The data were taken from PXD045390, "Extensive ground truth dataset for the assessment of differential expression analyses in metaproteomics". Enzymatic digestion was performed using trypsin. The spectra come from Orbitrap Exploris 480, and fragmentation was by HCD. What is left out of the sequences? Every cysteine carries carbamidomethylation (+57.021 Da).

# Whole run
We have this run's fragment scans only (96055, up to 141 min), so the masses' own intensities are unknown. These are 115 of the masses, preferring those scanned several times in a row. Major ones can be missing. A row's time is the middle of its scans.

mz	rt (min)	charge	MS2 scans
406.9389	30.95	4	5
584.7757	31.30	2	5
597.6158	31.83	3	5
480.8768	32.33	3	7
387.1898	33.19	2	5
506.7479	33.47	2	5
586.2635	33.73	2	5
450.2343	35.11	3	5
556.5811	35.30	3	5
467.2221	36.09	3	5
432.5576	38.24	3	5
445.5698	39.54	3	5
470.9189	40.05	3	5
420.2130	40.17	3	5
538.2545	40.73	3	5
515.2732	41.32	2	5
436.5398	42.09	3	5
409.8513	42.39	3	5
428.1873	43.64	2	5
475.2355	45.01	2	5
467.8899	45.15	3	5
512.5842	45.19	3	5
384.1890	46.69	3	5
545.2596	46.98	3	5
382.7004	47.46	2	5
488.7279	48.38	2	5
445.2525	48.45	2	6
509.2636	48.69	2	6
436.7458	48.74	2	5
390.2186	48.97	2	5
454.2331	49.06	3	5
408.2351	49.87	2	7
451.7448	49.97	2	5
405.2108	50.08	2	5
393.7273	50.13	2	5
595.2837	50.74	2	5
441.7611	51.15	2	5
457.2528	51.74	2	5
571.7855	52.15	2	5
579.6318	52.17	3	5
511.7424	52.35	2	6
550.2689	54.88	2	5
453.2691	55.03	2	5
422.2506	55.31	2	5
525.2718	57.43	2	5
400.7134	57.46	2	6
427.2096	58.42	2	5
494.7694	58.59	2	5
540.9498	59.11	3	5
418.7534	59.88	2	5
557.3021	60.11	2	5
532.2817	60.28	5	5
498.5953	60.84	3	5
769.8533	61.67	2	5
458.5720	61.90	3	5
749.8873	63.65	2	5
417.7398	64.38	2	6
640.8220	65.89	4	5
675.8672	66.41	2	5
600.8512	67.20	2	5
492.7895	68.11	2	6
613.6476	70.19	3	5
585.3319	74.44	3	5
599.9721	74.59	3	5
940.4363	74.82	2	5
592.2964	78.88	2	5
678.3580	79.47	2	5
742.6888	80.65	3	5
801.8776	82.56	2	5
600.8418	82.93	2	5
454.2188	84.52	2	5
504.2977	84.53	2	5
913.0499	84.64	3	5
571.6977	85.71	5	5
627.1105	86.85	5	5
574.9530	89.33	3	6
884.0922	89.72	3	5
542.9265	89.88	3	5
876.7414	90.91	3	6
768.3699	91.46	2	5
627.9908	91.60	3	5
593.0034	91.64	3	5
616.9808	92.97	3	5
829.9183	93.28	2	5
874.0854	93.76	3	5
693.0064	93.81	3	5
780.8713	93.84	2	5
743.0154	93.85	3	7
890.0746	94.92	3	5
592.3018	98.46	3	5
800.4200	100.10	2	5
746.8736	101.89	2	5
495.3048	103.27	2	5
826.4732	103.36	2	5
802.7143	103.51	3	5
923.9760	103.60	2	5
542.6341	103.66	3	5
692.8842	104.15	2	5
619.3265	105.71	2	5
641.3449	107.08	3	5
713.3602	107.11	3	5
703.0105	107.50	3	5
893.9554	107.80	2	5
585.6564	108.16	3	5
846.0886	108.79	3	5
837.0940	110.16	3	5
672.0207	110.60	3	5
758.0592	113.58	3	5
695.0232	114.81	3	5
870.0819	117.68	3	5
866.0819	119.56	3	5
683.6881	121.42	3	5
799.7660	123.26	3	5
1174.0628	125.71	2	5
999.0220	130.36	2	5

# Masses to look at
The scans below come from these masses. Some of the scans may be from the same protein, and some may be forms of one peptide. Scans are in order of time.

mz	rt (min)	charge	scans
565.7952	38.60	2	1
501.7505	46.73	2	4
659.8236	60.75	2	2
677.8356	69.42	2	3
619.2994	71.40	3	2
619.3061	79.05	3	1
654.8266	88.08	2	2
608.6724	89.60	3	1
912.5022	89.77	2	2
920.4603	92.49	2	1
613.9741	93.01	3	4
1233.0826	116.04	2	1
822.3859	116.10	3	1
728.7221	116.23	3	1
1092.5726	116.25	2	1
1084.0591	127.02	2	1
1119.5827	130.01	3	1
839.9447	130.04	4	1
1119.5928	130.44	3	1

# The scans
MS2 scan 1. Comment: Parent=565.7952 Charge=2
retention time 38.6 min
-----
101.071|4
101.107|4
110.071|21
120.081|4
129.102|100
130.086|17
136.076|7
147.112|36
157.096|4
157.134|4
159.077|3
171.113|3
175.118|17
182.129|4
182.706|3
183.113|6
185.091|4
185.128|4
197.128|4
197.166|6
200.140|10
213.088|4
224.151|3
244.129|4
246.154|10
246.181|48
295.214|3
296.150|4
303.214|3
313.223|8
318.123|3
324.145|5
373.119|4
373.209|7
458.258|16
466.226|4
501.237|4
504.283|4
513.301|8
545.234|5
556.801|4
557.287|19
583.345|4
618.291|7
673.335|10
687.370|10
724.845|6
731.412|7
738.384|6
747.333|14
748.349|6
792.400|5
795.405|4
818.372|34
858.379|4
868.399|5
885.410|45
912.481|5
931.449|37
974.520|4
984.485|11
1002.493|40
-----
Proposed sequence: KALAECPDVK
Confidence in the match: 99%
Competing matches: none
Protein: Solute-binding component of ABC transporter (RL1747, Q1MIG8, Rhizobium johnstonii)
Ions assigned:
| m/z | ion |
|---|---|
| 147.112 | y1+ +K |
| 246.181 | y2+ +V |
| 458.258 | y4+ +PD |
| 618.291 | y5+ +C |
| 747.333 | y6+ +E |
| 818.372 | y7+ +A |
| 931.449 | y8+ +L |
| 466.226 | y8++ |
| 1002.493 | y9+ +A |
| 200.140 | b2+ +KA |
| 313.223 | b3+ +L |
| 513.301 | b5+ +AE |
| 673.335 | b6+ +C |
| 885.410 | b8+ +PD |
| 984.485 | b9+ +V |
| 129.102 | y1-H2O+ |
| 130.086 | y1-NH3+ |
| 182.129 | b2-H2O+ |
| 183.113 | b2-NH3+ |
| 295.214 | b3-H2O+ |
| 868.399 | b8-NH3+ |
| 101.107 | a1+ |
| 557.287 | precursor-NH3++ |
| 157.134 | internal AL-CO |
| 185.091 | internal PD-CO |
| 185.128 | internal AL |
| 213.088 | internal PD |
| 373.119 | internal CPD |

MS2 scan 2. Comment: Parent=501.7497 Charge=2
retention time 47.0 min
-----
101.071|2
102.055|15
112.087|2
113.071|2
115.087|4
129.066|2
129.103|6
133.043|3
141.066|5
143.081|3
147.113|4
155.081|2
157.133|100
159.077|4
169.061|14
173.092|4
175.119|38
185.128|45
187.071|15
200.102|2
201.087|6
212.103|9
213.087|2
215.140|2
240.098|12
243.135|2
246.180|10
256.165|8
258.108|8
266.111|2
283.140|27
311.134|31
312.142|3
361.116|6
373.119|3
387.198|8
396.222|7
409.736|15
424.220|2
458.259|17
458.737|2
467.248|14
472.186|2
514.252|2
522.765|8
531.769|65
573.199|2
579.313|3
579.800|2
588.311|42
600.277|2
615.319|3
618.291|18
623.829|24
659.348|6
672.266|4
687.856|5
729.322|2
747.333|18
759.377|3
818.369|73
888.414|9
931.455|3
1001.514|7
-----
Relative to scan 1, this peptide measures about 128.09 Da lighter. Recurring here: that scan's y1+, y2+, y4+, y5+, y6+, y7+ and y8+. Shifted by that mass: that scan's b3+ to 185.128 (b2+ here).
Proposed sequence: ALAECPDVK
Confidence in the match: 99%
Competing matches: none
Protein: Solute-binding component of ABC transporter (RL1747, Q1MIG8, Rhizobium johnstonii)
Ions assigned:
| m/z | ion |
|---|---|
| 147.113 | y1+ +K |
| 246.180 | y2+ +V |
| 458.259 | y4+ +PD |
| 618.291 | y5+ +C |
| 747.333 | y6+ +E |
| 818.369 | y7+ +A |
| 931.455 | y8+ +L |
| 185.128 | b2+ +AL |
| 256.165 | b3+ +A |
| 129.103 | y1-H2O+ |
| 600.277 | y5-H2O+ |
| 729.322 | y6-H2O+ |
| 157.133 | a2+ |
| 361.116 | internal AEC |
| 373.119 | internal CPD |
| 472.186 | internal CPDV |
| 102.055 | immonium E |
| 133.043 | immonium C(cam) |

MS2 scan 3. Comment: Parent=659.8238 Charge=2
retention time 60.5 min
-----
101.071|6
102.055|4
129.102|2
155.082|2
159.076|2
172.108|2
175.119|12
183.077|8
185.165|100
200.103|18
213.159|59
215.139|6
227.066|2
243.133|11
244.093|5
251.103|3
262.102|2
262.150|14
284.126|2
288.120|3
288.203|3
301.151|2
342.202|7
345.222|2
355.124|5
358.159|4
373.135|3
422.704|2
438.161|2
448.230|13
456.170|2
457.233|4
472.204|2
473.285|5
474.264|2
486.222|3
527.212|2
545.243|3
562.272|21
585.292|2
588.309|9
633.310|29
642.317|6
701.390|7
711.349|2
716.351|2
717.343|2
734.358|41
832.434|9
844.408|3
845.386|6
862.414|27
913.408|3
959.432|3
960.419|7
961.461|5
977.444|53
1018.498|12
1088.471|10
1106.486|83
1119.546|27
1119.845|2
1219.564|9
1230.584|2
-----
Proposed sequence: VLEDQTANWSR
Confidence in the match: 99%
Competing matches: none
Protein: Solute-binding component of ABC transporter (RL1747, Q1MIG8, Rhizobium johnstonii)
Ions assigned:
| m/z | ion |
|---|---|
| 175.119 | y1+ +R |
| 262.150 | y2+ +S |
| 448.230 | y3+ +W |
| 562.272 | y4+ +N |
| 633.310 | y5+ +A |
| 734.358 | y6+ +T |
| 862.414 | y7+ +Q |
| 977.444 | y8+ +D |
| 1106.486 | y9+ +E |
| 1219.564 | y10+ +L |
| 213.159 | b2+ +VL |
| 342.202 | b3+ +E |
| 457.233 | b4+ +D |
| 585.292 | b5+ +Q |
| 545.243 | y4-NH3+ |
| 716.351 | y6-H2O+ |
| 844.408 | y7-H2O+ |
| 845.386 | y7-NH3+ |
| 422.704 | y7-H2O++ |
| 959.432 | y8-H2O+ |
| 960.419 | y8-NH3+ |
| 1088.471 | y9-H2O+ |
| 185.165 | a2+ |
| 215.139 | internal LE-CO |
| 243.133 | internal LE |
| 244.093 | internal DQ |
| 301.151 | internal QTA |
| 355.124 | internal EDQ-H2O |
| 358.159 | internal LED |
| 373.135 | internal EDQ |
| 486.222 | internal LEDQ |
| 101.071 | immonium Q |
| 102.055 | immonium E |

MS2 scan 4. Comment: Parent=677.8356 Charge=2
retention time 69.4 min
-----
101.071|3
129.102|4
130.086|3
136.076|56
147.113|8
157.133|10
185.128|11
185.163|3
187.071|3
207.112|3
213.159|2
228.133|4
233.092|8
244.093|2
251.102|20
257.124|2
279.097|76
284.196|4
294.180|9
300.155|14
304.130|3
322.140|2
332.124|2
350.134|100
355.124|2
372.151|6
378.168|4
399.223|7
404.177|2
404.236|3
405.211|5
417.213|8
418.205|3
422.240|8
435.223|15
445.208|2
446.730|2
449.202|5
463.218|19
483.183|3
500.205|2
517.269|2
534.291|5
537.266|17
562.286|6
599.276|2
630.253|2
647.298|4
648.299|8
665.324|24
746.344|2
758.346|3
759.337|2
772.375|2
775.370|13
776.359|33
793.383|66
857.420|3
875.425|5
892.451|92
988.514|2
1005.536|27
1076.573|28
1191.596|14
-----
Proposed sequence: YDALVQQDQFK
Confidence in the match: 99%
Competing matches: none
Protein: Solute-binding component of ABC transporter (RL1747, Q1MIG8, Rhizobium johnstonii)
Ions assigned:
| m/z | ion |
|---|---|
| 147.113 | y1+ +K |
| 294.180 | y2+ +F |
| 422.240 | y3+ +Q |
| 537.266 | y4+ +D |
| 665.324 | y5+ +Q |
| 793.383 | y6+ +Q |
| 892.451 | y7+ +V |
| 446.730 | y7++ |
| 1005.536 | y8+ +L |
| 1076.573 | y9+ +A |
| 1191.596 | y10+ +D |
| 279.097 | b2+ +YD |
| 350.134 | b3+ +A |
| 463.218 | b4+ +L |
| 562.286 | b5+ +V |
| 129.102 | y1-H2O+ |
| 130.086 | y1-NH3+ |
| 405.211 | y3-NH3+ |
| 648.299 | y5-NH3+ |
| 775.370 | y6-H2O+ |
| 776.359 | y6-NH3+ |
| 875.425 | y7-NH3+ |
| 988.514 | y8-NH3+ |
| 332.124 | b3-H2O+ |
| 445.208 | b4-H2O+ |
| 251.102 | a2+ |
| 322.140 | a3+ |
| 435.223 | a4+ |
| 534.291 | a5+ |
| 157.133 | internal AL-CO |
| 185.128 | internal AL |
| 185.163 | internal LV-CO |
| 187.071 | internal DA |
| 213.159 | internal LV |
| 228.133 | internal VQ |
| 244.093 | internal QD |
| 257.124 | internal QQ |
| 284.196 | internal ALV |
| 300.155 | internal DAL |
| 372.151 | internal QQD |
| 399.223 | internal DALV |
| 101.071 | immonium Q |
| 136.076 | immonium Y |

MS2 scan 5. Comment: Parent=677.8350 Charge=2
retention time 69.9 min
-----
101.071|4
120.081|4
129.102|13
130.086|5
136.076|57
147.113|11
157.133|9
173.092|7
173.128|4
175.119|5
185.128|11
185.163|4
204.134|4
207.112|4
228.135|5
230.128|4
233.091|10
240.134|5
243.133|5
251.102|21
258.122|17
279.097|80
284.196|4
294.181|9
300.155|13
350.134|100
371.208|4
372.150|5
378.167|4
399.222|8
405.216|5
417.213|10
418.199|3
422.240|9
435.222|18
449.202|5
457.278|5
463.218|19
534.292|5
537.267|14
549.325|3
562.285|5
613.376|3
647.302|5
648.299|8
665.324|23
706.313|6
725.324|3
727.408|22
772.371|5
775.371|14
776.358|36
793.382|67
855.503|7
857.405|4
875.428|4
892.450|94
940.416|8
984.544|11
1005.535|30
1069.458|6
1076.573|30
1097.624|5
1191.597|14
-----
The same precursor as scan 4 and at about the same time. Recurring here: scan 4's y3+, y4+, y5+, y6+, y7+, y8+, y9+ and y10+.
Proposed sequence: YDALVQQDQFK
Confidence in the match: 99%
Competing matches: none
Protein: Solute-binding component of ABC transporter (RL1747, Q1MIG8, Rhizobium johnstonii)
Ions assigned:
| m/z | ion |
|---|---|
| 147.113 | y1+ +K |
| 294.181 | y2+ +F |
| 422.240 | y3+ +Q |
| 537.267 | y4+ +D |
| 665.324 | y5+ +Q |
| 793.382 | y6+ +Q |
| 892.450 | y7+ +V |
| 1005.535 | y8+ +L |
| 1076.573 | y9+ +A |
| 1191.597 | y10+ +D |
| 279.097 | b2+ +YD |
| 350.134 | b3+ +A |
| 463.218 | b4+ +L |
| 562.285 | b5+ +V |
| 129.102 | y1-H2O+ |
| 130.086 | y1-NH3+ |
| 405.216 | y3-NH3+ |
| 648.299 | y5-NH3+ |
| 775.371 | y6-H2O+ |
| 776.358 | y6-NH3+ |
| 875.428 | y7-NH3+ |
| 251.102 | a2+ |
| 435.222 | a4+ |
| 534.292 | a5+ |
| 157.133 | internal AL-CO |
| 185.128 | internal AL |
| 228.135 | internal VQ |
| 284.196 | internal ALV |
| 300.155 | internal DAL |
| 372.150 | internal QQD |
| 399.222 | internal DALV |
| 101.071 | immonium Q |
| 120.081 | immonium F |
| 136.076 | immonium Y |

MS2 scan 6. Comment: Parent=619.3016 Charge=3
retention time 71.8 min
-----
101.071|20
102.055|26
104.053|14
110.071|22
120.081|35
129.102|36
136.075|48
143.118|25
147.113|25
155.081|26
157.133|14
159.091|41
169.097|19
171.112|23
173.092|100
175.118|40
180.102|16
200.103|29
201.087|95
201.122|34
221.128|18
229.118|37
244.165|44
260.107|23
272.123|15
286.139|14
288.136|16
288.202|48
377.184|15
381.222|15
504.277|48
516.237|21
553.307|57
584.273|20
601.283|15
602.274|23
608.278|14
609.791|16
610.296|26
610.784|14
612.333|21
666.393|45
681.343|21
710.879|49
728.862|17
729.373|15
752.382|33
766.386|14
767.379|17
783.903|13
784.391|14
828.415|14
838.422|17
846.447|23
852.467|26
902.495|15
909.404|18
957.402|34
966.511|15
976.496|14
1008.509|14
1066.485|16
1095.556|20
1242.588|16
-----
Proposed sequence: AEAQTLM(+15.99)ENWLTAHPK
Confidence in the match: 99%
Competing matches: none
Protein: Solute-binding component of ABC transporter (RL1747, Q1MIG8, Rhizobium johnstonii)
Ions assigned:
| m/z | ion |
|---|---|
| 147.113 | y1+ +K |
| 244.165 | y2+ +P |
| 381.222 | y3+ +H |
| 553.307 | y5+ +TA |
| 666.393 | y6+ +L |
| 852.467 | y7+ +W |
| 966.511 | y8+ +N |
| 1095.556 | y9+ +E |
| 1242.588 | y10+ +M(+15.99) |
| 728.862 | y12++ +TL |
| 828.415 | y14++ +AQ |
| 201.087 | b2+ +AE |
| 272.123 | b3+ +A |
| 129.102 | y1-H2O+ |
| 173.092 | a2+ |
| 101.071 | immonium Q |
| 102.055 | immonium E |
| 104.053 | immonium M |
| 110.071 | immonium H |
| 159.091 | immonium W |

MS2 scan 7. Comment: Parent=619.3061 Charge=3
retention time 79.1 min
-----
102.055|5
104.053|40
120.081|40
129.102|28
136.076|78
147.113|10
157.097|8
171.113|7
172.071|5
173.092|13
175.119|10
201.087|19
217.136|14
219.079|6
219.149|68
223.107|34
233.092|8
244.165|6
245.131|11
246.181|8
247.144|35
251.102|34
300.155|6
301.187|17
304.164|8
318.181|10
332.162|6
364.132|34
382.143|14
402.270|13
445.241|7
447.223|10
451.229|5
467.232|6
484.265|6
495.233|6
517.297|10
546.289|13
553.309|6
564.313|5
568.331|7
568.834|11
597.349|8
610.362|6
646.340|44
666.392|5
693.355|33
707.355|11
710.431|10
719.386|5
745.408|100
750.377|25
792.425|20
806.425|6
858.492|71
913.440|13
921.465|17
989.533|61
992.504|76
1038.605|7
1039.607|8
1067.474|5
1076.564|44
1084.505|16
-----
Same precursor as scan 6, but 7 min later. Shared peaks include scan 6's b2+, y1+, y2+, y5+ and y6+.
Proposed sequence: AEAQTLM(+15.99)ENWLTAHPK
Confidence in the match: 90%
Competing matches: none
Protein: Solute-binding component of ABC transporter (RL1747, Q1MIG8, Rhizobium johnstonii)
Ions assigned:
| m/z | ion |
|---|---|
| 147.113 | y1+ +K |
| 244.165 | y2+ +P |
| 553.309 | y5+ +TAH |
| 666.392 | y6+ +L |
| 201.087 | b2+ +AE |
| 129.102 | y1-H2O+ |
| 173.092 | a2+ |
| 102.055 | immonium E |
| 104.053 | immonium M |

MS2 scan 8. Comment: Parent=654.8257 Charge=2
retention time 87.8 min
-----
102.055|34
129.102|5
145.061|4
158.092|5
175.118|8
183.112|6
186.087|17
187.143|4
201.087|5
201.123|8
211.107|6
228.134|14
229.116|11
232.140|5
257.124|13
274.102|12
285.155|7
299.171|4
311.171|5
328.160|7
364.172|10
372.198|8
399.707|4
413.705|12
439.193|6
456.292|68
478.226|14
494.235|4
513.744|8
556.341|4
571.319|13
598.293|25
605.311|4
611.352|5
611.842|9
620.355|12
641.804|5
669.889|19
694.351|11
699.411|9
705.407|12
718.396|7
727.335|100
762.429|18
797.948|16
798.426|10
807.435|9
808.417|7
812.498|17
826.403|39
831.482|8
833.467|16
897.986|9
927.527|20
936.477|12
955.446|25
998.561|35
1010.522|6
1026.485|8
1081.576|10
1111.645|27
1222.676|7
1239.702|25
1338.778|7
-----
Proposed sequence: SGEVELTVFDGR
Confidence in the match: 90%
Competing matches: none
Protein: Solute-binding component of ABC transporter (RL1747, Q1MIG8, Rhizobium johnstonii)
Ions assigned:
| m/z | ion |
|---|---|
| 175.118 | y1+ +R |
| 232.140 | y2+ +G |
| 494.235 | y4+ +FD |
| 694.351 | y6+ +TV |
| 807.435 | y7+ +L |
| 936.477 | y8+ +E |
| 145.061 | b2+ +SG |
| 274.102 | b3+ +E |
| 158.092 | y1-NH3+ |
| 102.055 | immonium E |
Probably mixed in: LNSYLIEISEK (2+, m/z 654.86): b2+ 228.134, b4+ 478.226, y5+ 605.311, y6+ 718.396, y7+ 831.482, y9+ 1081.576

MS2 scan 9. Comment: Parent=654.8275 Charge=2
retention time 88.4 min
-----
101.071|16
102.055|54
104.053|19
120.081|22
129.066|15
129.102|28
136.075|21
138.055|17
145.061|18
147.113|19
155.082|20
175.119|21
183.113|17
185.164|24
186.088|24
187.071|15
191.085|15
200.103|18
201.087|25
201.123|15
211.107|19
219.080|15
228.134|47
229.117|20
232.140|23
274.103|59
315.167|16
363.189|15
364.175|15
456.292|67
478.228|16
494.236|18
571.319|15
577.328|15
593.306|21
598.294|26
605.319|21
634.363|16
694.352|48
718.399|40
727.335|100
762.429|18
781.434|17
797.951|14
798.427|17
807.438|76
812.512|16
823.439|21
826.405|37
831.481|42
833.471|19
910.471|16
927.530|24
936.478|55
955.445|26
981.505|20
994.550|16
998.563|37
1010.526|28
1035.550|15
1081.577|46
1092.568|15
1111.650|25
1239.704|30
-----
The same precursor as scan 8. Recurring here: that scan's b2+, b3+, y1+, y2+, y4+, y6+, y7+ and y8+.
Proposed sequence: SGEVELTVFDGR
Confidence in the match: 99%
Competing matches: none
Protein: Solute-binding component of ABC transporter (RL1747, Q1MIG8, Rhizobium johnstonii)
Ions assigned:
| m/z | ion |
|---|---|
| 175.119 | y1+ +R |
| 232.140 | y2+ +G |
| 494.236 | y4+ +FD |
| 593.306 | y5+ +V |
| 694.352 | y6+ +T |
| 807.438 | y7+ +L |
| 936.478 | y8+ +E |
| 1035.550 | y9+ +V |
| 145.061 | b2+ +SG |
| 274.103 | b3+ +E |
| 102.055 | immonium E |
| 120.081 | immonium F |
Probably mixed in: LNSYLIEISEK (2+, m/z 654.86): y1+ 147.113, b2+ 228.134, b3+ 315.167, y3+ 363.189, b4+ 478.228, y6+ 718.399, y7+ 831.481, y8+ 994.550, y9+ 1081.577

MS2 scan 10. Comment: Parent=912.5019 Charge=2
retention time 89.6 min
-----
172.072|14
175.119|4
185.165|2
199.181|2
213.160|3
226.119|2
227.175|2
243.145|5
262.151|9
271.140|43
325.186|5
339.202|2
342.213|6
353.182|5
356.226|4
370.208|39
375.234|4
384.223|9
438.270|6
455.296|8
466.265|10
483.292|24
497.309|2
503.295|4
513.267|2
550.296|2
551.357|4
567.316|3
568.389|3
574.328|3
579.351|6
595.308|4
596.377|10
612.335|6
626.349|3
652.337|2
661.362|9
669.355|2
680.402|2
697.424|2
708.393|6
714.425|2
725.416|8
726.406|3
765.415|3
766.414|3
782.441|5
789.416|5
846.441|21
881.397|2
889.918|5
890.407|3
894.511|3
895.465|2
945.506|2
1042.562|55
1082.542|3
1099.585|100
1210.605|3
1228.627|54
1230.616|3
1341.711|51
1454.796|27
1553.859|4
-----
Proposed sequence: GNVVILEGPVGQSAQISR
Confidence in the match: 99%
Competing matches: none
Protein: Solute-binding component of ABC transporter (RL1747, Q1MIG8, Rhizobium johnstonii)
Ions assigned:
| m/z | ion |
|---|---|
| 175.119 | y1+ +R |
| 262.151 | y2+ +S |
| 375.234 | y3+ +I |
| 503.295 | y4+ +Q |
| 574.328 | y5+ +A |
| 661.362 | y6+ +S |
| 789.416 | y7+ +Q |
| 846.441 | y8+ +G |
| 945.506 | y9+ +V |
| 1042.562 | y10+ +P |
| 1099.585 | y11+ +G |
| 550.296 | y11++ |
| 1228.627 | y12+ +E |
| 1341.711 | y13+ +L |
| 1454.796 | y14+ +I |
| 1553.859 | y15+ +V |
| 172.072 | b2+ +GN |
| 271.140 | b3+ +V |
| 370.208 | b4+ +V |
| 483.292 | b5+ +I |
| 596.377 | b6+ +L |
| 725.416 | b7+ +E |
| 782.441 | b8+ +G |
| 513.267 | y10-NH3++ |
| 1210.605 | y12-H2O+ |
| 353.182 | b4-NH3+ |
| 466.265 | b5-NH3+ |
| 579.351 | b6-NH3+ |
| 708.393 | b7-NH3+ |
| 765.415 | b8-NH3+ |
| 243.145 | a3+ |
| 342.213 | a4+ |
| 455.296 | a5+ |
| 697.424 | a7+ |
| 185.165 | internal VI-CO |
| 199.181 | internal IL-CO |
| 213.160 | internal VI |
| 227.175 | internal IL |

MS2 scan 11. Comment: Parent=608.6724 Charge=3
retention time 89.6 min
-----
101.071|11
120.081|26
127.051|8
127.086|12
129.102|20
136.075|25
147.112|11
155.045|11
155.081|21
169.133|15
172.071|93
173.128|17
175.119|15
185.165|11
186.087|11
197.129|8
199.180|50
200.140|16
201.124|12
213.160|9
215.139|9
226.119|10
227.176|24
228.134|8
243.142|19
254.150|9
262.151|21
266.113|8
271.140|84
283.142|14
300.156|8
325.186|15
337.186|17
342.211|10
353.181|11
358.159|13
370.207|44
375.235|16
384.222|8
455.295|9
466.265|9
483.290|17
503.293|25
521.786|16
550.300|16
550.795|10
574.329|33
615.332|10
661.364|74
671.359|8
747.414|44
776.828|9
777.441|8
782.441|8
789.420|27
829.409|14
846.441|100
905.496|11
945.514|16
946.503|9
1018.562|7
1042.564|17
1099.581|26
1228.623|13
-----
Same neutral mass as scan 10, in a different charge state and at about the same time. Shared peaks include scan 10's y6+, y7+, y8+, y9+, y10+, y11+, y11++ and y12+.
Proposed sequence: GNVVILEGPVGQSAQISR
Confidence in the match: 99%
Competing matches: none
Protein: Solute-binding component of ABC transporter (RL1747, Q1MIG8, Rhizobium johnstonii)
Ions assigned:
| m/z | ion |
|---|---|
| 175.119 | y1+ +R |
| 262.151 | y2+ +S |
| 375.235 | y3+ +I |
| 503.293 | y4+ +Q |
| 574.329 | y5+ +A |
| 661.364 | y6+ +S |
| 789.420 | y7+ +Q |
| 846.441 | y8+ +G |
| 945.514 | y9+ +V |
| 1042.564 | y10+ +P |
| 521.786 | y10++ |
| 1099.581 | y11+ +G |
| 550.300 | y11++ |
| 1228.623 | y12+ +E |
| 671.359 | y13++ +L |
| 777.441 | y15++ +VI |
| 172.071 | b2+ +GN |
| 271.140 | b3+ +V |
| 370.207 | b4+ +V |
| 483.290 | b5+ +I |
| 782.441 | b8+ +LEG |
| 829.409 | y8-NH3+ |
| 155.045 | b2-NH3+ |
| 353.181 | b4-NH3+ |
| 466.265 | b5-NH3+ |
| 1018.562 | b11-NH3+ |
| 243.142 | a3+ |
| 342.211 | a4+ |
| 455.295 | a5+ |
| 127.086 | internal GP-CO |
| 155.081 | internal GP |
| 169.133 | internal PV-CO |
| 173.128 | internal IS-CO |
| 185.165 | internal VI-CO |
| 186.087 | internal GQ |
| 197.129 | internal PV |
| 199.180 | internal IL-CO |
| 201.124 | internal IS |
| 213.160 | internal VI |
| 227.176 | internal IL |
| 254.150 | internal GPV |
| 300.156 | internal LEG |
| 101.071 | immonium Q |

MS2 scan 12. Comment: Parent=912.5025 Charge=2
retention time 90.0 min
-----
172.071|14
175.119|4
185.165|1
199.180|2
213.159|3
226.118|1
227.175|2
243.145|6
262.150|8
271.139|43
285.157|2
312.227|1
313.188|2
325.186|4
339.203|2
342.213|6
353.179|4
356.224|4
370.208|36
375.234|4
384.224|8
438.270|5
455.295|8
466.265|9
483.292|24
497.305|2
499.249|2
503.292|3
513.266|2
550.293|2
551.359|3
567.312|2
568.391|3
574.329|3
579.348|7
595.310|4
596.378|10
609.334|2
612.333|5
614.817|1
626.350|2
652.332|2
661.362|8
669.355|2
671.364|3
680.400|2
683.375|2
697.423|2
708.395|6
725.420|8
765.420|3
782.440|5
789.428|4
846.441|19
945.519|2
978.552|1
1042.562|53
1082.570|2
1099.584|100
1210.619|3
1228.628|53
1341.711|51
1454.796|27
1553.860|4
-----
Same precursor as scan 10 and at about the same time. Shared peaks include that scan's y9+, y10+, y11+, y11++, y12+, y13+, y14+ and y15+.
Proposed sequence: GNVVILEGPVGQSAQISR
Confidence in the match: 99%
Competing matches: none
Protein: Solute-binding component of ABC transporter (RL1747, Q1MIG8, Rhizobium johnstonii)
Ions assigned:
| m/z | ion |
|---|---|
| 175.119 | y1+ +R |
| 262.150 | y2+ +S |
| 375.234 | y3+ +I |
| 503.292 | y4+ +Q |
| 574.329 | y5+ +A |
| 661.362 | y6+ +S |
| 846.441 | y8+ +GQ |
| 945.519 | y9+ +V |
| 1042.562 | y10+ +P |
| 1099.584 | y11+ +G |
| 550.293 | y11++ |
| 1228.628 | y12+ +E |
| 614.817 | y12++ |
| 1341.711 | y13+ +L |
| 671.364 | y13++ |
| 1454.796 | y14+ +I |
| 1553.860 | y15+ +V |
| 172.071 | b2+ +GN |
| 271.139 | b3+ +V |
| 370.208 | b4+ +V |
| 483.292 | b5+ +I |
| 596.378 | b6+ +L |
| 725.420 | b7+ +E |
| 782.440 | b8+ +G |
| 978.552 | b10+ +PV |
| 513.266 | y10-NH3++ |
| 1210.619 | y12-H2O+ |
| 353.179 | b4-NH3+ |
| 466.265 | b5-NH3+ |
| 579.348 | b6-NH3+ |
| 708.395 | b7-NH3+ |
| 765.420 | b8-NH3+ |
| 243.145 | a3+ |
| 342.213 | a4+ |
| 455.295 | a5+ |
| 697.423 | a7+ |
| 185.165 | internal VI-CO |
| 199.180 | internal IL-CO |
| 213.159 | internal VI |
| 227.175 | internal IL |
| 285.157 | internal VGQ |
| 312.227 | internal VVI |
| 313.188 | internal NVV |

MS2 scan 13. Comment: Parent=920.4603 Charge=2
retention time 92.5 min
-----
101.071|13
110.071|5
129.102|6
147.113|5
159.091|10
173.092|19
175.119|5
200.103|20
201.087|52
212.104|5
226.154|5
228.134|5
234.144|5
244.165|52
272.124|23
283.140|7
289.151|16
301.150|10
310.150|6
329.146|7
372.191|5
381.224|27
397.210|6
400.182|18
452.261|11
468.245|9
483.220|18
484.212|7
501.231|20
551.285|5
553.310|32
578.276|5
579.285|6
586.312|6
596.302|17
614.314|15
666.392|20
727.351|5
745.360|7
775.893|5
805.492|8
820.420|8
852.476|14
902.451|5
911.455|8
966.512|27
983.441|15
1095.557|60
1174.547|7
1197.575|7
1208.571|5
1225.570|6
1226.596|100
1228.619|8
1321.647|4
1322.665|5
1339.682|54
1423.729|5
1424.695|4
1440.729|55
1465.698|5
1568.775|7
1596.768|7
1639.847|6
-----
Against scan 6, the neutral mass is about 15.98 Da lighter. Recurring here: scan 6's y1+, y2+, y3+, y5+, y6+, y7+, y8+ and y9+. Shifted by that mass, divided by the ion's charge: scan 6's y10+ to 1226.596, y14++ to 820.420.
Proposed sequence: AEAQTLMENWLTAHPK
Confidence in the match: 99%
Competing matches: none
Protein: Solute-binding component of ABC transporter (RL1747, Q1MIG8, Rhizobium johnstonii)
Ions assigned:
| m/z | ion |
|---|---|
| 147.113 | y1+ +K |
| 244.165 | y2+ +P |
| 381.224 | y3+ +H |
| 452.261 | y4+ +A |
| 553.310 | y5+ +T |
| 666.392 | y6+ +L |
| 852.476 | y7+ +W |
| 966.512 | y8+ +N |
| 1095.557 | y9+ +E |
| 1226.596 | y10+ +M |
| 1339.682 | y11+ +L |
| 1440.729 | y12+ +T |
| 1568.775 | y13+ +Q |
| 820.420 | y14++ +A |
| 201.087 | b2+ +AE |
| 272.124 | b3+ +A |
| 400.182 | b4+ +Q |
| 501.231 | b5+ +T |
| 614.314 | b6+ +L |
| 745.360 | b7+ +M |
| 129.102 | y1-H2O+ |
| 226.154 | y2-H2O+ |
| 1322.665 | y11-NH3+ |
| 775.893 | y13-H2O++ |
| 483.220 | b5-H2O+ |
| 596.302 | b6-H2O+ |
| 727.351 | b7-H2O+ |
| 173.092 | a2+ |
| 911.455 | precursor-H2O++ |
| 200.103 | internal AQ |
| 283.140 | internal AQT-H2O |
| 301.150 | internal AQT |
| 310.150 | internal TAH |
| 329.146 | internal EAQ |
| 101.071 | immonium Q |
| 110.071 | immonium H |
| 159.091 | immonium W |

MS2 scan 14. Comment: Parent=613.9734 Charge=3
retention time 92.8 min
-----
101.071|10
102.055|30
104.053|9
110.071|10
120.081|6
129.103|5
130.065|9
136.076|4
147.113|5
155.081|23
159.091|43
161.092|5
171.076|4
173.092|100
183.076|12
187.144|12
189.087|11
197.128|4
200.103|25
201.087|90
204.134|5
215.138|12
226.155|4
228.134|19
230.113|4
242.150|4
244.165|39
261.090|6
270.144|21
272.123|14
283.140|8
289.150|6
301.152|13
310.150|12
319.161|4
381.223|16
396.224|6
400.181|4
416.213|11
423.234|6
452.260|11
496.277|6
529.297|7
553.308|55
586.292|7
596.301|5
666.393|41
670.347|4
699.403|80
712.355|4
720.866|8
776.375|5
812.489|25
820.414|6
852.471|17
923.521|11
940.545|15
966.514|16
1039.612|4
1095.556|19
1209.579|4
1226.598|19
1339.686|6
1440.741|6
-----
The same neutral mass as scan 13, in a different charge state and at about the same time. Shared peaks include that scan's y6+, y7+, y8+, y9+, y10+, y11+, y12+ and y14++.
Proposed sequence: AEAQTLMENWLTAHPK
Confidence in the match: 99%
Competing matches: none
Protein: Solute-binding component of ABC transporter (RL1747, Q1MIG8, Rhizobium johnstonii)
Ions assigned:
| m/z | ion |
|---|---|
| 147.113 | y1+ +K |
| 244.165 | y2+ +P |
| 381.223 | y3+ +H |
| 452.260 | y4+ +A |
| 553.308 | y5+ +T |
| 666.393 | y6+ +L |
| 852.471 | y7+ +W |
| 966.514 | y8+ +N |
| 1095.556 | y9+ +E |
| 1226.598 | y10+ +M |
| 1339.686 | y11+ +L |
| 670.347 | y11++ |
| 1440.741 | y12+ +T |
| 720.866 | y12++ |
| 820.414 | y14++ +AQ |
| 201.087 | b2+ +AE |
| 272.123 | b3+ +A |
| 400.181 | b4+ +Q |
| 129.103 | y1-H2O+ |
| 226.155 | y2-H2O+ |
| 1209.579 | y10-NH3+ |
| 712.355 | y12-NH3++ |
| 776.375 | y13-NH3++ |
| 183.076 | b2-H2O+ |
| 596.301 | b6-H2O+ |
| 173.092 | a2+ |
| 187.144 | internal TL-CO |
| 197.128 | internal TL-H2O |
| 200.103 | internal AQ |
| 215.138 | internal TL |
| 230.113 | internal QT |
| 261.090 | internal ME |
| 283.140 | internal AQT-H2O |
| 301.152 | internal AQT |
| 310.150 | internal TAH |
| 423.234 | internal LTAH |
| 101.071 | immonium Q |
| 102.055 | immonium E |
| 104.053 | immonium M |
| 110.071 | immonium H |
| 159.091 | immonium W |
Probably mixed in: STVQLPGILDGK (2+, m/z 614.35): b2+ 189.087, y2+ 204.134, y3+ 319.161, b4+ 416.213, b5+ 529.297, y7+ 699.403, y8+ 812.489, y9+ 940.545, y10+ 1039.612

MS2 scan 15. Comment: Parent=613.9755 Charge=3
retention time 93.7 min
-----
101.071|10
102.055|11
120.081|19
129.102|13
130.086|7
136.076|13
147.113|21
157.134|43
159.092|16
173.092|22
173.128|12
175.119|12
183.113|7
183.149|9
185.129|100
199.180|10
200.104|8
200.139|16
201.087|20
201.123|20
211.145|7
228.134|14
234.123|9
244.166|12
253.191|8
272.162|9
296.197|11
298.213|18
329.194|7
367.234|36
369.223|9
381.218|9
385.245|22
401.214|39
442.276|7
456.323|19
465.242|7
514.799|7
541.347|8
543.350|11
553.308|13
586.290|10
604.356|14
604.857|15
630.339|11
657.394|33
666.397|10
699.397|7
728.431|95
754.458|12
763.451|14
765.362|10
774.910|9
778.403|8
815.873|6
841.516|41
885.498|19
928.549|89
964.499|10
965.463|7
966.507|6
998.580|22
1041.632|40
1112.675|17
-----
The same neutral mass as scan 13, at another charge. Shared peaks include that scan's b2+, y1+, y2+, y3+, y5+, y6+ and y8+.
Proposed sequence: AEAQTLMENWLTAHPK
Confidence in the match: 90%
Competing matches: none
Protein: Solute-binding component of ABC transporter (RL1747, Q1MIG8, Rhizobium johnstonii)
Ions assigned:
| m/z | ion |
|---|---|
| 147.113 | y1+ +K |
| 244.166 | y2+ +P |
| 381.218 | y3+ +H |
| 553.308 | y5+ +TA |
| 666.397 | y6+ +L |
| 966.507 | y8+ +NW |
| 201.087 | b2+ +AE |
| 129.102 | y1-H2O+ |
| 130.086 | y1-NH3+ |
| 173.092 | a2+ |
| 101.071 | immonium Q |
| 102.055 | immonium E |
| 159.092 | immonium W |
Probably mixed in: IALSIANSPLVK (2+, m/z 613.38): b2+ 185.129, b3+ 298.213, b4+ 385.245, y5+ 543.350, y6+ 657.394, y7+ 728.431, y8+ 841.516, y9+ 928.549, y10+ 1041.632, y11+ 1112.675

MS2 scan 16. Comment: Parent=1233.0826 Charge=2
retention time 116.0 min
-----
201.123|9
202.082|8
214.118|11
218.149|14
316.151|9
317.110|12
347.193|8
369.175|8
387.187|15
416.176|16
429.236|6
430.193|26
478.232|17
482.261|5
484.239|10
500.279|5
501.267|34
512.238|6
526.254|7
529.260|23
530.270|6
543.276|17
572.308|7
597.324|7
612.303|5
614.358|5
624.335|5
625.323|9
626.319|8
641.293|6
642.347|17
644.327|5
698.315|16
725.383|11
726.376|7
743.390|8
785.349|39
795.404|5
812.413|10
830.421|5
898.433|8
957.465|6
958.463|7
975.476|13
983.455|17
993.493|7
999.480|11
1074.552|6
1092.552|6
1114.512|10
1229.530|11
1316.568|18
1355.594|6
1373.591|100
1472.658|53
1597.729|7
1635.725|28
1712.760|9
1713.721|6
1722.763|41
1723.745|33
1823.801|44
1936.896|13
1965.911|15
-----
Proposed sequence: VNSDLLTSYVGSDDTISGYMEAK
Confidence in the match: 90%
Competing matches: none
Protein: Solute-binding component of ABC transporter (RL1747, Q1MIG8, Rhizobium johnstonii)
Ions assigned:
| m/z | ion |
|---|---|
| 218.149 | y2+ +AK |
| 347.193 | y3+ +E |
| 478.232 | y4+ +M |
| 641.293 | y5+ +Y |
| 698.315 | y6+ +G |
| 785.349 | y7+ +S |
| 898.433 | y8+ +I |
| 999.480 | y9+ +T |
| 1114.512 | y10+ +D |
| 1229.530 | y11+ +D |
| 1316.568 | y12+ +S |
| 1373.591 | y13+ +G |
| 1472.658 | y14+ +V |
| 1635.725 | y15+ +Y |
| 1722.763 | y16+ +S |
| 1823.801 | y17+ +T |
| 1936.896 | y18+ +L |
| 214.118 | b2+ +VN |
| 416.176 | b4+ +SD |
| 529.260 | b5+ +L |
| 642.347 | b6+ +L |
| 743.390 | b7+ +T |
| 830.421 | b8+ +S |
| 993.493 | b9+ +Y |
| 1092.552 | b10+ +V |
| 201.123 | y2-NH3+ |
| 1355.594 | y13-H2O+ |
| 512.238 | b5-NH3+ |
| 624.335 | b6-H2O+ |
| 625.323 | b6-NH3+ |
| 725.383 | b7-H2O+ |
| 726.376 | b7-NH3+ |
| 812.413 | b8-H2O+ |
| 975.476 | b9-H2O+ |
| 1074.552 | b10-H2O+ |
| 202.082 | internal NS |
| 316.151 | internal SDL |
| 317.110 | internal NSD |
| 429.236 | internal SDLL |
| 430.193 | internal NSDL |
Probably mixed in: TVADIPGVDGPSYCAEFLAPEQK (2+, m/z 1232.58): b4+ 387.187, y4+ 501.267, y5+ 572.308, b6+ 597.324

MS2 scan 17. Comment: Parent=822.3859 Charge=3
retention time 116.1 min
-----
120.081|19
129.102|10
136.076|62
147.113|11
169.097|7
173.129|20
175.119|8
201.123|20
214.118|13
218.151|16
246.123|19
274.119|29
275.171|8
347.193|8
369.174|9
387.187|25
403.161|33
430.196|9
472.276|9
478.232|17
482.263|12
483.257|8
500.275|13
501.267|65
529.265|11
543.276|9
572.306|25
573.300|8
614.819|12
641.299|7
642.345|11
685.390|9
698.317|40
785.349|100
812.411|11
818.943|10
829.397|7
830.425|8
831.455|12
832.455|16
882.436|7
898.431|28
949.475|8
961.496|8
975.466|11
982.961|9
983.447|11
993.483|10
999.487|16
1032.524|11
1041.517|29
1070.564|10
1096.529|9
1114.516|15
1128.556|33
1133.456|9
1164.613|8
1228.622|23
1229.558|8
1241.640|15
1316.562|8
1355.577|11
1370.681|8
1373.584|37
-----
Same neutral mass as scan 16, at another charge and at about the same time. Recurring here: scan 16's y5+, y6+, y7+, y8+, y9+, y10+, y12+ and y13+.
Proposed sequence: VNSDLLTSYVGSDDTISGYMEAK
Confidence in the match: 99%
Competing matches: none
Protein: Solute-binding component of ABC transporter (RL1747, Q1MIG8, Rhizobium johnstonii)
Ions assigned:
| m/z | ion |
|---|---|
| 147.113 | y1+ +K |
| 218.151 | y2+ +A |
| 347.193 | y3+ +E |
| 478.232 | y4+ +M |
| 641.299 | y5+ +Y |
| 698.317 | y6+ +G |
| 785.349 | y7+ +S |
| 898.431 | y8+ +I |
| 999.487 | y9+ +T |
| 1114.516 | y10+ +D |
| 1316.562 | y12+ +SD |
| 1373.584 | y13+ +G |
| 214.118 | b2+ +VN |
| 529.265 | b5+ +SDL |
| 642.345 | b6+ +L |
| 830.425 | b8+ +TS |
| 993.483 | b9+ +Y |
| 129.102 | y1-H2O+ |
| 201.123 | y2-NH3+ |
| 1355.577 | y13-H2O+ |
| 812.411 | b8-H2O+ |
| 975.466 | b9-H2O+ |
| 430.196 | internal NSDL |
| 136.076 | immonium Y |
Probably mixed in: TVADIPGVDGPSYCAEFLAPEQK (3+, m/z 822.06): y2+ 275.171, b4+ 387.187, y4+ 501.267, y5+ 572.306, y6+ 685.390, y7+ 832.455, y8+ 961.496

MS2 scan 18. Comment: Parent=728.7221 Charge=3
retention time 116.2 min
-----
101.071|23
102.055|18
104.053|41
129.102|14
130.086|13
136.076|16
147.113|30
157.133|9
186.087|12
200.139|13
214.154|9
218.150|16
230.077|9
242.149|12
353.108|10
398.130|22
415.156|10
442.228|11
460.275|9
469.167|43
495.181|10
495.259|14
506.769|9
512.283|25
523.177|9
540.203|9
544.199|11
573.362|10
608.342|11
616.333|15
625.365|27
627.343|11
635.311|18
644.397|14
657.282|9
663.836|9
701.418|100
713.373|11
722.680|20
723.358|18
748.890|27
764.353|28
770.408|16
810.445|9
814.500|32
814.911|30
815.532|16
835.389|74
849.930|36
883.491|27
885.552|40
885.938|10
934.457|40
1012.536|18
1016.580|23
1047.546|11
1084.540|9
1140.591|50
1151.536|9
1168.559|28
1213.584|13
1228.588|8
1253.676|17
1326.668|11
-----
Proposed sequence: QINGVIGQNDEMALGAIEAIK
Confidence in the match: 90%
Competing matches: none
Protein: Solute-binding component of ABC transporter (RL1747, Q1MIG8, Rhizobium johnstonii)
Ions assigned:
| m/z | ion |
|---|---|
| 147.113 | y1+ +K |
| 460.275 | y4+ +EAI |
| 573.362 | y5+ +I |
| 644.397 | y6+ +A |
| 701.418 | y7+ +G |
| 814.500 | y8+ +L |
| 1016.580 | y10+ +MA |
| 242.149 | b2+ +QI |
| 512.283 | b5+ +NGV |
| 625.365 | b6+ +I |
| 810.445 | b8+ +GQ |
| 1168.559 | b11+ +NDE |
| 129.102 | y1-H2O+ |
| 130.086 | y1-NH3+ |
| 495.259 | b5-NH3+ |
| 608.342 | b6-NH3+ |
| 1151.536 | b11-NH3+ |
| 101.071 | a1+ |
| 214.154 | a2+ |
| 415.156 | internal GQND |
| 102.055 | immonium E |
| 104.053 | immonium M |
Probably mixed in: IPIYEPGLEQLVAENTSTGR (3+, m/z 729.71): b5+ 616.333, y6+ 635.311, y7+ 764.353, b7+ 770.408, y8+ 835.389, b8+ 883.491, y9+ 934.457, b9+ 1012.536, y10+ 1047.546, b10+ 1140.591, b11+ 1253.676

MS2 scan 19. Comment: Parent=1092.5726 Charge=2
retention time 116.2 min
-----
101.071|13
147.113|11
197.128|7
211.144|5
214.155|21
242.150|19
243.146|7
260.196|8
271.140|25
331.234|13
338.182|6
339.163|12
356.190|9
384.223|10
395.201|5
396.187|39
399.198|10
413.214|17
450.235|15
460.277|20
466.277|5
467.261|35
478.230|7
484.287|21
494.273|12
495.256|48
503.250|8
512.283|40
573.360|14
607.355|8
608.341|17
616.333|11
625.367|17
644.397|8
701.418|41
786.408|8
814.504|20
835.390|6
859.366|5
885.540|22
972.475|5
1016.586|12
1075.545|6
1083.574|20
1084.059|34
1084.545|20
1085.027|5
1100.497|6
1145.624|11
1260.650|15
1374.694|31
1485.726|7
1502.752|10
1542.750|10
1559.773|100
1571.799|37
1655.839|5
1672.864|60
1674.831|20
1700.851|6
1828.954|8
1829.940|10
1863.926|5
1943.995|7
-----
The same neutral mass as scan 18, in a different charge state and at about the same time. Recurring here: that scan's b6+, y1+, y4+, y5+, y6+, y7+, y8+ and y10+.
Proposed sequence: QINGVIGQNDEMALGAIEAIK
Confidence in the match: 99%
Competing matches: none
Protein: Solute-binding component of ABC transporter (RL1747, Q1MIG8, Rhizobium johnstonii)
Ions assigned:
| m/z | ion |
|---|---|
| 147.113 | y1+ +K |
| 260.196 | y2+ +I |
| 331.234 | y3+ +A |
| 460.277 | y4+ +E |
| 573.360 | y5+ +I |
| 644.397 | y6+ +A |
| 701.418 | y7+ +G |
| 814.504 | y8+ +L |
| 885.540 | y9+ +A |
| 1016.586 | y10+ +M |
| 1145.624 | y11+ +E |
| 1260.650 | y12+ +D |
| 1374.694 | y13+ +N |
| 1502.752 | y14+ +Q |
| 1559.773 | y15+ +G |
| 1672.864 | y16+ +I |
| 1828.954 | y18+ +GV |
| 242.150 | b2+ +QI |
| 356.190 | b3+ +N |
| 413.214 | b4+ +G |
| 512.283 | b5+ +V |
| 625.367 | b6+ +I |
| 1485.726 | y14-NH3+ |
| 1542.750 | y15-NH3+ |
| 1655.839 | y16-NH3+ |
| 338.182 | b3-H2O+ |
| 339.163 | b3-NH3+ |
| 395.201 | b4-H2O+ |
| 396.187 | b4-NH3+ |
| 494.273 | b5-H2O+ |
| 495.256 | b5-NH3+ |
| 607.355 | b6-H2O+ |
| 608.341 | b6-NH3+ |
| 101.071 | a1+ |
| 214.155 | a2+ |
| 484.287 | a5+ |
| 1083.574 | precursor-H2O++ |
| 1084.059 | precursor-NH3++ |
| 271.140 | internal NGV |
| 384.223 | internal INGV |

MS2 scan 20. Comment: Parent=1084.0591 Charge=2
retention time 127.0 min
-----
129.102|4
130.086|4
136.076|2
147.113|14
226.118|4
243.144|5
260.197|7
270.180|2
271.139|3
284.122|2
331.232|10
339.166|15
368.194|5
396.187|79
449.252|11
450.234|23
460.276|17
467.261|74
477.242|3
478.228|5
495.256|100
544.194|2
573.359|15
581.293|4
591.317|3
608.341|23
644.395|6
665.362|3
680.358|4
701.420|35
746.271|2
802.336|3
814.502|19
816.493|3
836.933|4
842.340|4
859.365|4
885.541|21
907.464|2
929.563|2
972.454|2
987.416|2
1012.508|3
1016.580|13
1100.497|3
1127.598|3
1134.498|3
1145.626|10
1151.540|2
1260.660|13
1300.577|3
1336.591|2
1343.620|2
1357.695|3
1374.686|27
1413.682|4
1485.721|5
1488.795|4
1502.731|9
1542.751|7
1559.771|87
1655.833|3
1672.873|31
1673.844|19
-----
Relative to scan 19, this peptide measures about 17.03 Da lighter. Shared peaks include that scan's y8+, y9+, y10+, y11+, y12+, y13+, y15+ and y16+. Moved by the same mass: that scan's b3+ to 339.166, b4+ to 396.187, b5+ to 495.256, b6+ to 608.341.
Proposed sequence: (-17.03)-QINGVIGQNDEMALGAIEAIK
Confidence in the match: 99%
Competing matches: none
Protein: Solute-binding component of ABC transporter (RL1747, Q1MIG8, Rhizobium johnstonii)
Ions assigned:
| m/z | ion |
|---|---|
| 147.113 | y1+ +K |
| 260.197 | y2+ +I |
| 331.232 | y3+ +A |
| 460.276 | y4+ +E |
| 573.359 | y5+ +I |
| 644.395 | y6+ +A |
| 701.420 | y7+ +G |
| 814.502 | y8+ +L |
| 885.541 | y9+ +A |
| 1016.580 | y10+ +M |
| 1145.626 | y11+ +E |
| 1260.660 | y12+ +D |
| 1374.686 | y13+ +N |
| 1559.771 | y15+ +GQ |
| 1672.873 | y16+ +I |
| 836.933 | y16++ |
| 339.166 | b3+ +(-17.03)-QIN |
| 396.187 | b4+ +G |
| 495.256 | b5+ +V |
| 608.341 | b6+ +I |
| 665.362 | b7+ +G |
| 907.464 | b9+ +QN |
| 1151.540 | b11+ +DE |
| 129.102 | y1-H2O+ |
| 130.086 | y1-NH3+ |
| 1485.721 | y14-NH3+ |
| 1542.751 | y15-NH3+ |
| 1655.833 | y16-NH3+ |
| 477.242 | b5-H2O+ |
| 478.228 | b5-NH3+ |
| 591.317 | b6-NH3+ |
| 1134.498 | b11-NH3+ |
| 1336.591 | b13-NH3+ |
| 368.194 | a4+ |
| 467.261 | a5+ |
| 270.180 | internal GVI |
| 271.139 | internal NGV |

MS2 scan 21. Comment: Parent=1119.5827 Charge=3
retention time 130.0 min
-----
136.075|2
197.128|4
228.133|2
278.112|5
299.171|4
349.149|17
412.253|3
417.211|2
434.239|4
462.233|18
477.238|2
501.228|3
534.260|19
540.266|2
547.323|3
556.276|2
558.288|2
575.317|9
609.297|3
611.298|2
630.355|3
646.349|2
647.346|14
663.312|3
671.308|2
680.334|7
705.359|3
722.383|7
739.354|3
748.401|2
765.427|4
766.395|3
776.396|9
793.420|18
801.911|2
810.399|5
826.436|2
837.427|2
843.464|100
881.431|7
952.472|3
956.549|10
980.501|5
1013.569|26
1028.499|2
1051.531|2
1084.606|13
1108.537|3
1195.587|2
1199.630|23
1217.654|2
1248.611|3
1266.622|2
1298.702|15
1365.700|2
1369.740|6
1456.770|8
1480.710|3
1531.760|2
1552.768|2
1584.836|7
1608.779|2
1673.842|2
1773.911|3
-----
Proposed sequence: YNAIIFAPIDVDAGAAAVQSAVDAGIPVIGSNTR
Confidence in the match: 99%
Competing matches: none
Protein: Solute-binding component of ABC transporter (RL1747, Q1MIG8, Rhizobium johnstonii)
Ions assigned:
| m/z | ion |
|---|---|
| 477.238 | y4+ |
| 534.260 | y5+ +G |
| 647.346 | y6+ +I |
| 843.464 | y8+ +PV |
| 956.549 | y9+ +I |
| 1013.569 | y10+ +G |
| 1084.606 | y11+ +A |
| 1199.630 | y12+ +D |
| 1298.702 | y13+ +V |
| 1369.740 | y14+ +A |
| 1456.770 | y15+ +S |
| 1584.836 | y16+ +Q |
| 278.112 | b2+ +YN |
| 349.149 | b3+ +A |
| 462.233 | b4+ +I |
| 575.317 | b5+ +I |
| 722.383 | b6+ +F |
| 793.420 | b7+ +A |
| 1217.654 | b11+ |
| 1531.760 | b15+ |
| 1673.842 | b17+ +AA |
| 826.436 | y8-NH3+ |
| 558.288 | b5-NH3+ |
| 705.359 | b6-NH3+ |
| 776.396 | b7-NH3+ |
| 434.239 | a4+ |
| 547.323 | a5+ |
| 765.427 | a7+ |
| 197.128 | internal PV |
| 228.133 | internal VQ |
| 299.171 | internal NAI |
| 412.253 | internal NAII |
| 540.266 | internal PIDVD |
| 611.298 | internal PIDVDA |
| 136.075 | immonium Y |

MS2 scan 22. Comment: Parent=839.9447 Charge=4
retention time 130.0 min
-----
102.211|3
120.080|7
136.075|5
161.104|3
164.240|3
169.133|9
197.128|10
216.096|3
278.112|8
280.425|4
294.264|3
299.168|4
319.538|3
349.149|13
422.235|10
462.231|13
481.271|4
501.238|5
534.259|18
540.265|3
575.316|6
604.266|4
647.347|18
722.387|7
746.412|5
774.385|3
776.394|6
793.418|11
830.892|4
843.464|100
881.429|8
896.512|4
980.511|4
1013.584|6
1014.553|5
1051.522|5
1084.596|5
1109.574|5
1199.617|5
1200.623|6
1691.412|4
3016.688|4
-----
Same neutral mass as scan 21, at another charge and at about the same time. Shared peaks include scan 21's b5+, b6+, b7+, y5+, y6+, y8+, y11+ and y12+.
Proposed sequence: YNAIIFAPIDVDAGAAAVQSAVDAGIPVIGSNTR
Confidence in the match: 90%
Competing matches: none
Protein: Solute-binding component of ABC transporter (RL1747, Q1MIG8, Rhizobium johnstonii)
Ions assigned:
| m/z | ion |
|---|---|
| 534.259 | y5+ |
| 647.347 | y6+ +I |
| 746.412 | y7+ +V |
| 843.464 | y8+ +P |
| 422.235 | y8++ |
| 1084.596 | y11+ +AGI |
| 1199.617 | y12+ +D |
| 278.112 | b2+ +YN |
| 349.149 | b3+ +A |
| 462.231 | b4+ +I |
| 575.316 | b5+ +I |
| 722.387 | b6+ +F |
| 793.418 | b7+ +A |
| 776.394 | b7-NH3+ |
| 1200.623 | b11-NH3+ |
| 169.133 | internal PV-CO |
| 197.128 | internal PV |
| 216.096 | internal QS |
| 299.168 | internal NAI |
| 540.265 | internal PIDVD |
| 120.080 | immonium F |
| 136.075 | immonium Y |

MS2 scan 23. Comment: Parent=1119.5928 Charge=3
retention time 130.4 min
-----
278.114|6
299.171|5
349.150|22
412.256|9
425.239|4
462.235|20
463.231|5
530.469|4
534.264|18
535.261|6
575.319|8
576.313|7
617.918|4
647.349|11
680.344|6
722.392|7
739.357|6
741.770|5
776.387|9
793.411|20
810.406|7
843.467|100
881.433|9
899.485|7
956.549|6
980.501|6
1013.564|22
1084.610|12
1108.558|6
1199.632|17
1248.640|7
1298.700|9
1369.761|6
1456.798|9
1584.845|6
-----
Same neutral mass as scan 22, at another charge and at about the same time. The peaks in common include scan 22's b5+, b6+, b7+, y5+, y6+, y8+, y11+ and y12+.
Proposed sequence: YNAIIFAPIDVDAGAAAVQSAVDAGIPVIGSNTR
Confidence in the match: 99%
Competing matches: none
Protein: Solute-binding component of ABC transporter (RL1747, Q1MIG8, Rhizobium johnstonii)
Ions assigned:
| m/z | ion |
|---|---|
| 534.264 | y5+ |
| 647.349 | y6+ +I |
| 843.467 | y8+ +PV |
| 956.549 | y9+ +I |
| 1013.564 | y10+ +G |
| 1084.610 | y11+ +A |
| 1199.632 | y12+ +D |
| 1298.700 | y13+ +V |
| 1369.761 | y14+ +A |
| 1456.798 | y15+ +S |
| 1584.845 | y16+ +Q |
| 278.114 | b2+ +YN |
| 349.150 | b3+ +A |
| 462.235 | b4+ +I |
| 575.319 | b5+ +I |
| 722.392 | b6+ +F |
| 793.411 | b7+ +A |
| 776.387 | b7-NH3+ |
| 299.171 | internal NAI |
| 412.256 | internal NAII |
| 425.239 | internal PIDV |

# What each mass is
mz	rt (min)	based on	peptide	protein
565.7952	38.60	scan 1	KALAECPDVK	Solute-binding component of ABC transporter (Q1MIG8)
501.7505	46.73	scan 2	ALAECPDVK	Solute-binding component of ABC transporter (Q1MIG8)
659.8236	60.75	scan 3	VLEDQTANWSR	Solute-binding component of ABC transporter (Q1MIG8)
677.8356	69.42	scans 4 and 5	YDALVQQDQFK	Solute-binding component of ABC transporter (Q1MIG8)
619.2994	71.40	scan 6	AEAQTLM(+15.99)ENWLTAHPK	Solute-binding component of ABC transporter (Q1MIG8)
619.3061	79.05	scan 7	AEAQTLM(+15.99)ENWLTAHPK	Solute-binding component of ABC transporter (Q1MIG8)
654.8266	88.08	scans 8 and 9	SGEVELTVFDGR	Solute-binding component of ABC transporter (Q1MIG8)
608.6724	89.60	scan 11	GNVVILEGPVGQSAQISR	Solute-binding component of ABC transporter (Q1MIG8)
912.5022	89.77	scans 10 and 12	GNVVILEGPVGQSAQISR	Solute-binding component of ABC transporter (Q1MIG8)
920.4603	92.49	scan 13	AEAQTLMENWLTAHPK	Solute-binding component of ABC transporter (Q1MIG8)
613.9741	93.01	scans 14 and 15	AEAQTLMENWLTAHPK	Solute-binding component of ABC transporter (Q1MIG8)
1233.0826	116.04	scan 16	VNSDLLTSYVGSDDTISGYMEAK	Solute-binding component of ABC transporter (Q1MIG8)
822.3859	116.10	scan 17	VNSDLLTSYVGSDDTISGYMEAK	Solute-binding component of ABC transporter (Q1MIG8)
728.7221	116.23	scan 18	QINGVIGQNDEMALGAIEAIK	Solute-binding component of ABC transporter (Q1MIG8)
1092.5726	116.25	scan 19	QINGVIGQNDEMALGAIEAIK	Solute-binding component of ABC transporter (Q1MIG8)
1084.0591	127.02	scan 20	(-17.03)-QINGVIGQNDEMALGAIEAIK	Solute-binding component of ABC transporter (Q1MIG8)
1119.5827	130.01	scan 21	YNAIIFAPIDVDAGAAAVQSAVDAGIPVIGSNTR	Solute-binding component of ABC transporter (Q1MIG8)
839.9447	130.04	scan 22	YNAIIFAPIDVDAGAAAVQSAVDAGIPVIGSNTR	Solute-binding component of ABC transporter (Q1MIG8)
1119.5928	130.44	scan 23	YNAIIFAPIDVDAGAAAVQSAVDAGIPVIGSNTR	Solute-binding component of ABC transporter (Q1MIG8)

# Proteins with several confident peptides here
- Scans 1, 2, 3, 4, 5, 6, 7, 8, 9, 10, 11, 12, 13, 14, 15, 16, 17, 18, 19, 20, 21, 22 and 23: 10 peptides of Solute-binding component of ABC transporter (RL1747, Q1MIG8, Rhizobium johnstonii). These scans cover residues 54-76, 83-139, 149-166 and 172-229 of its 328 residues.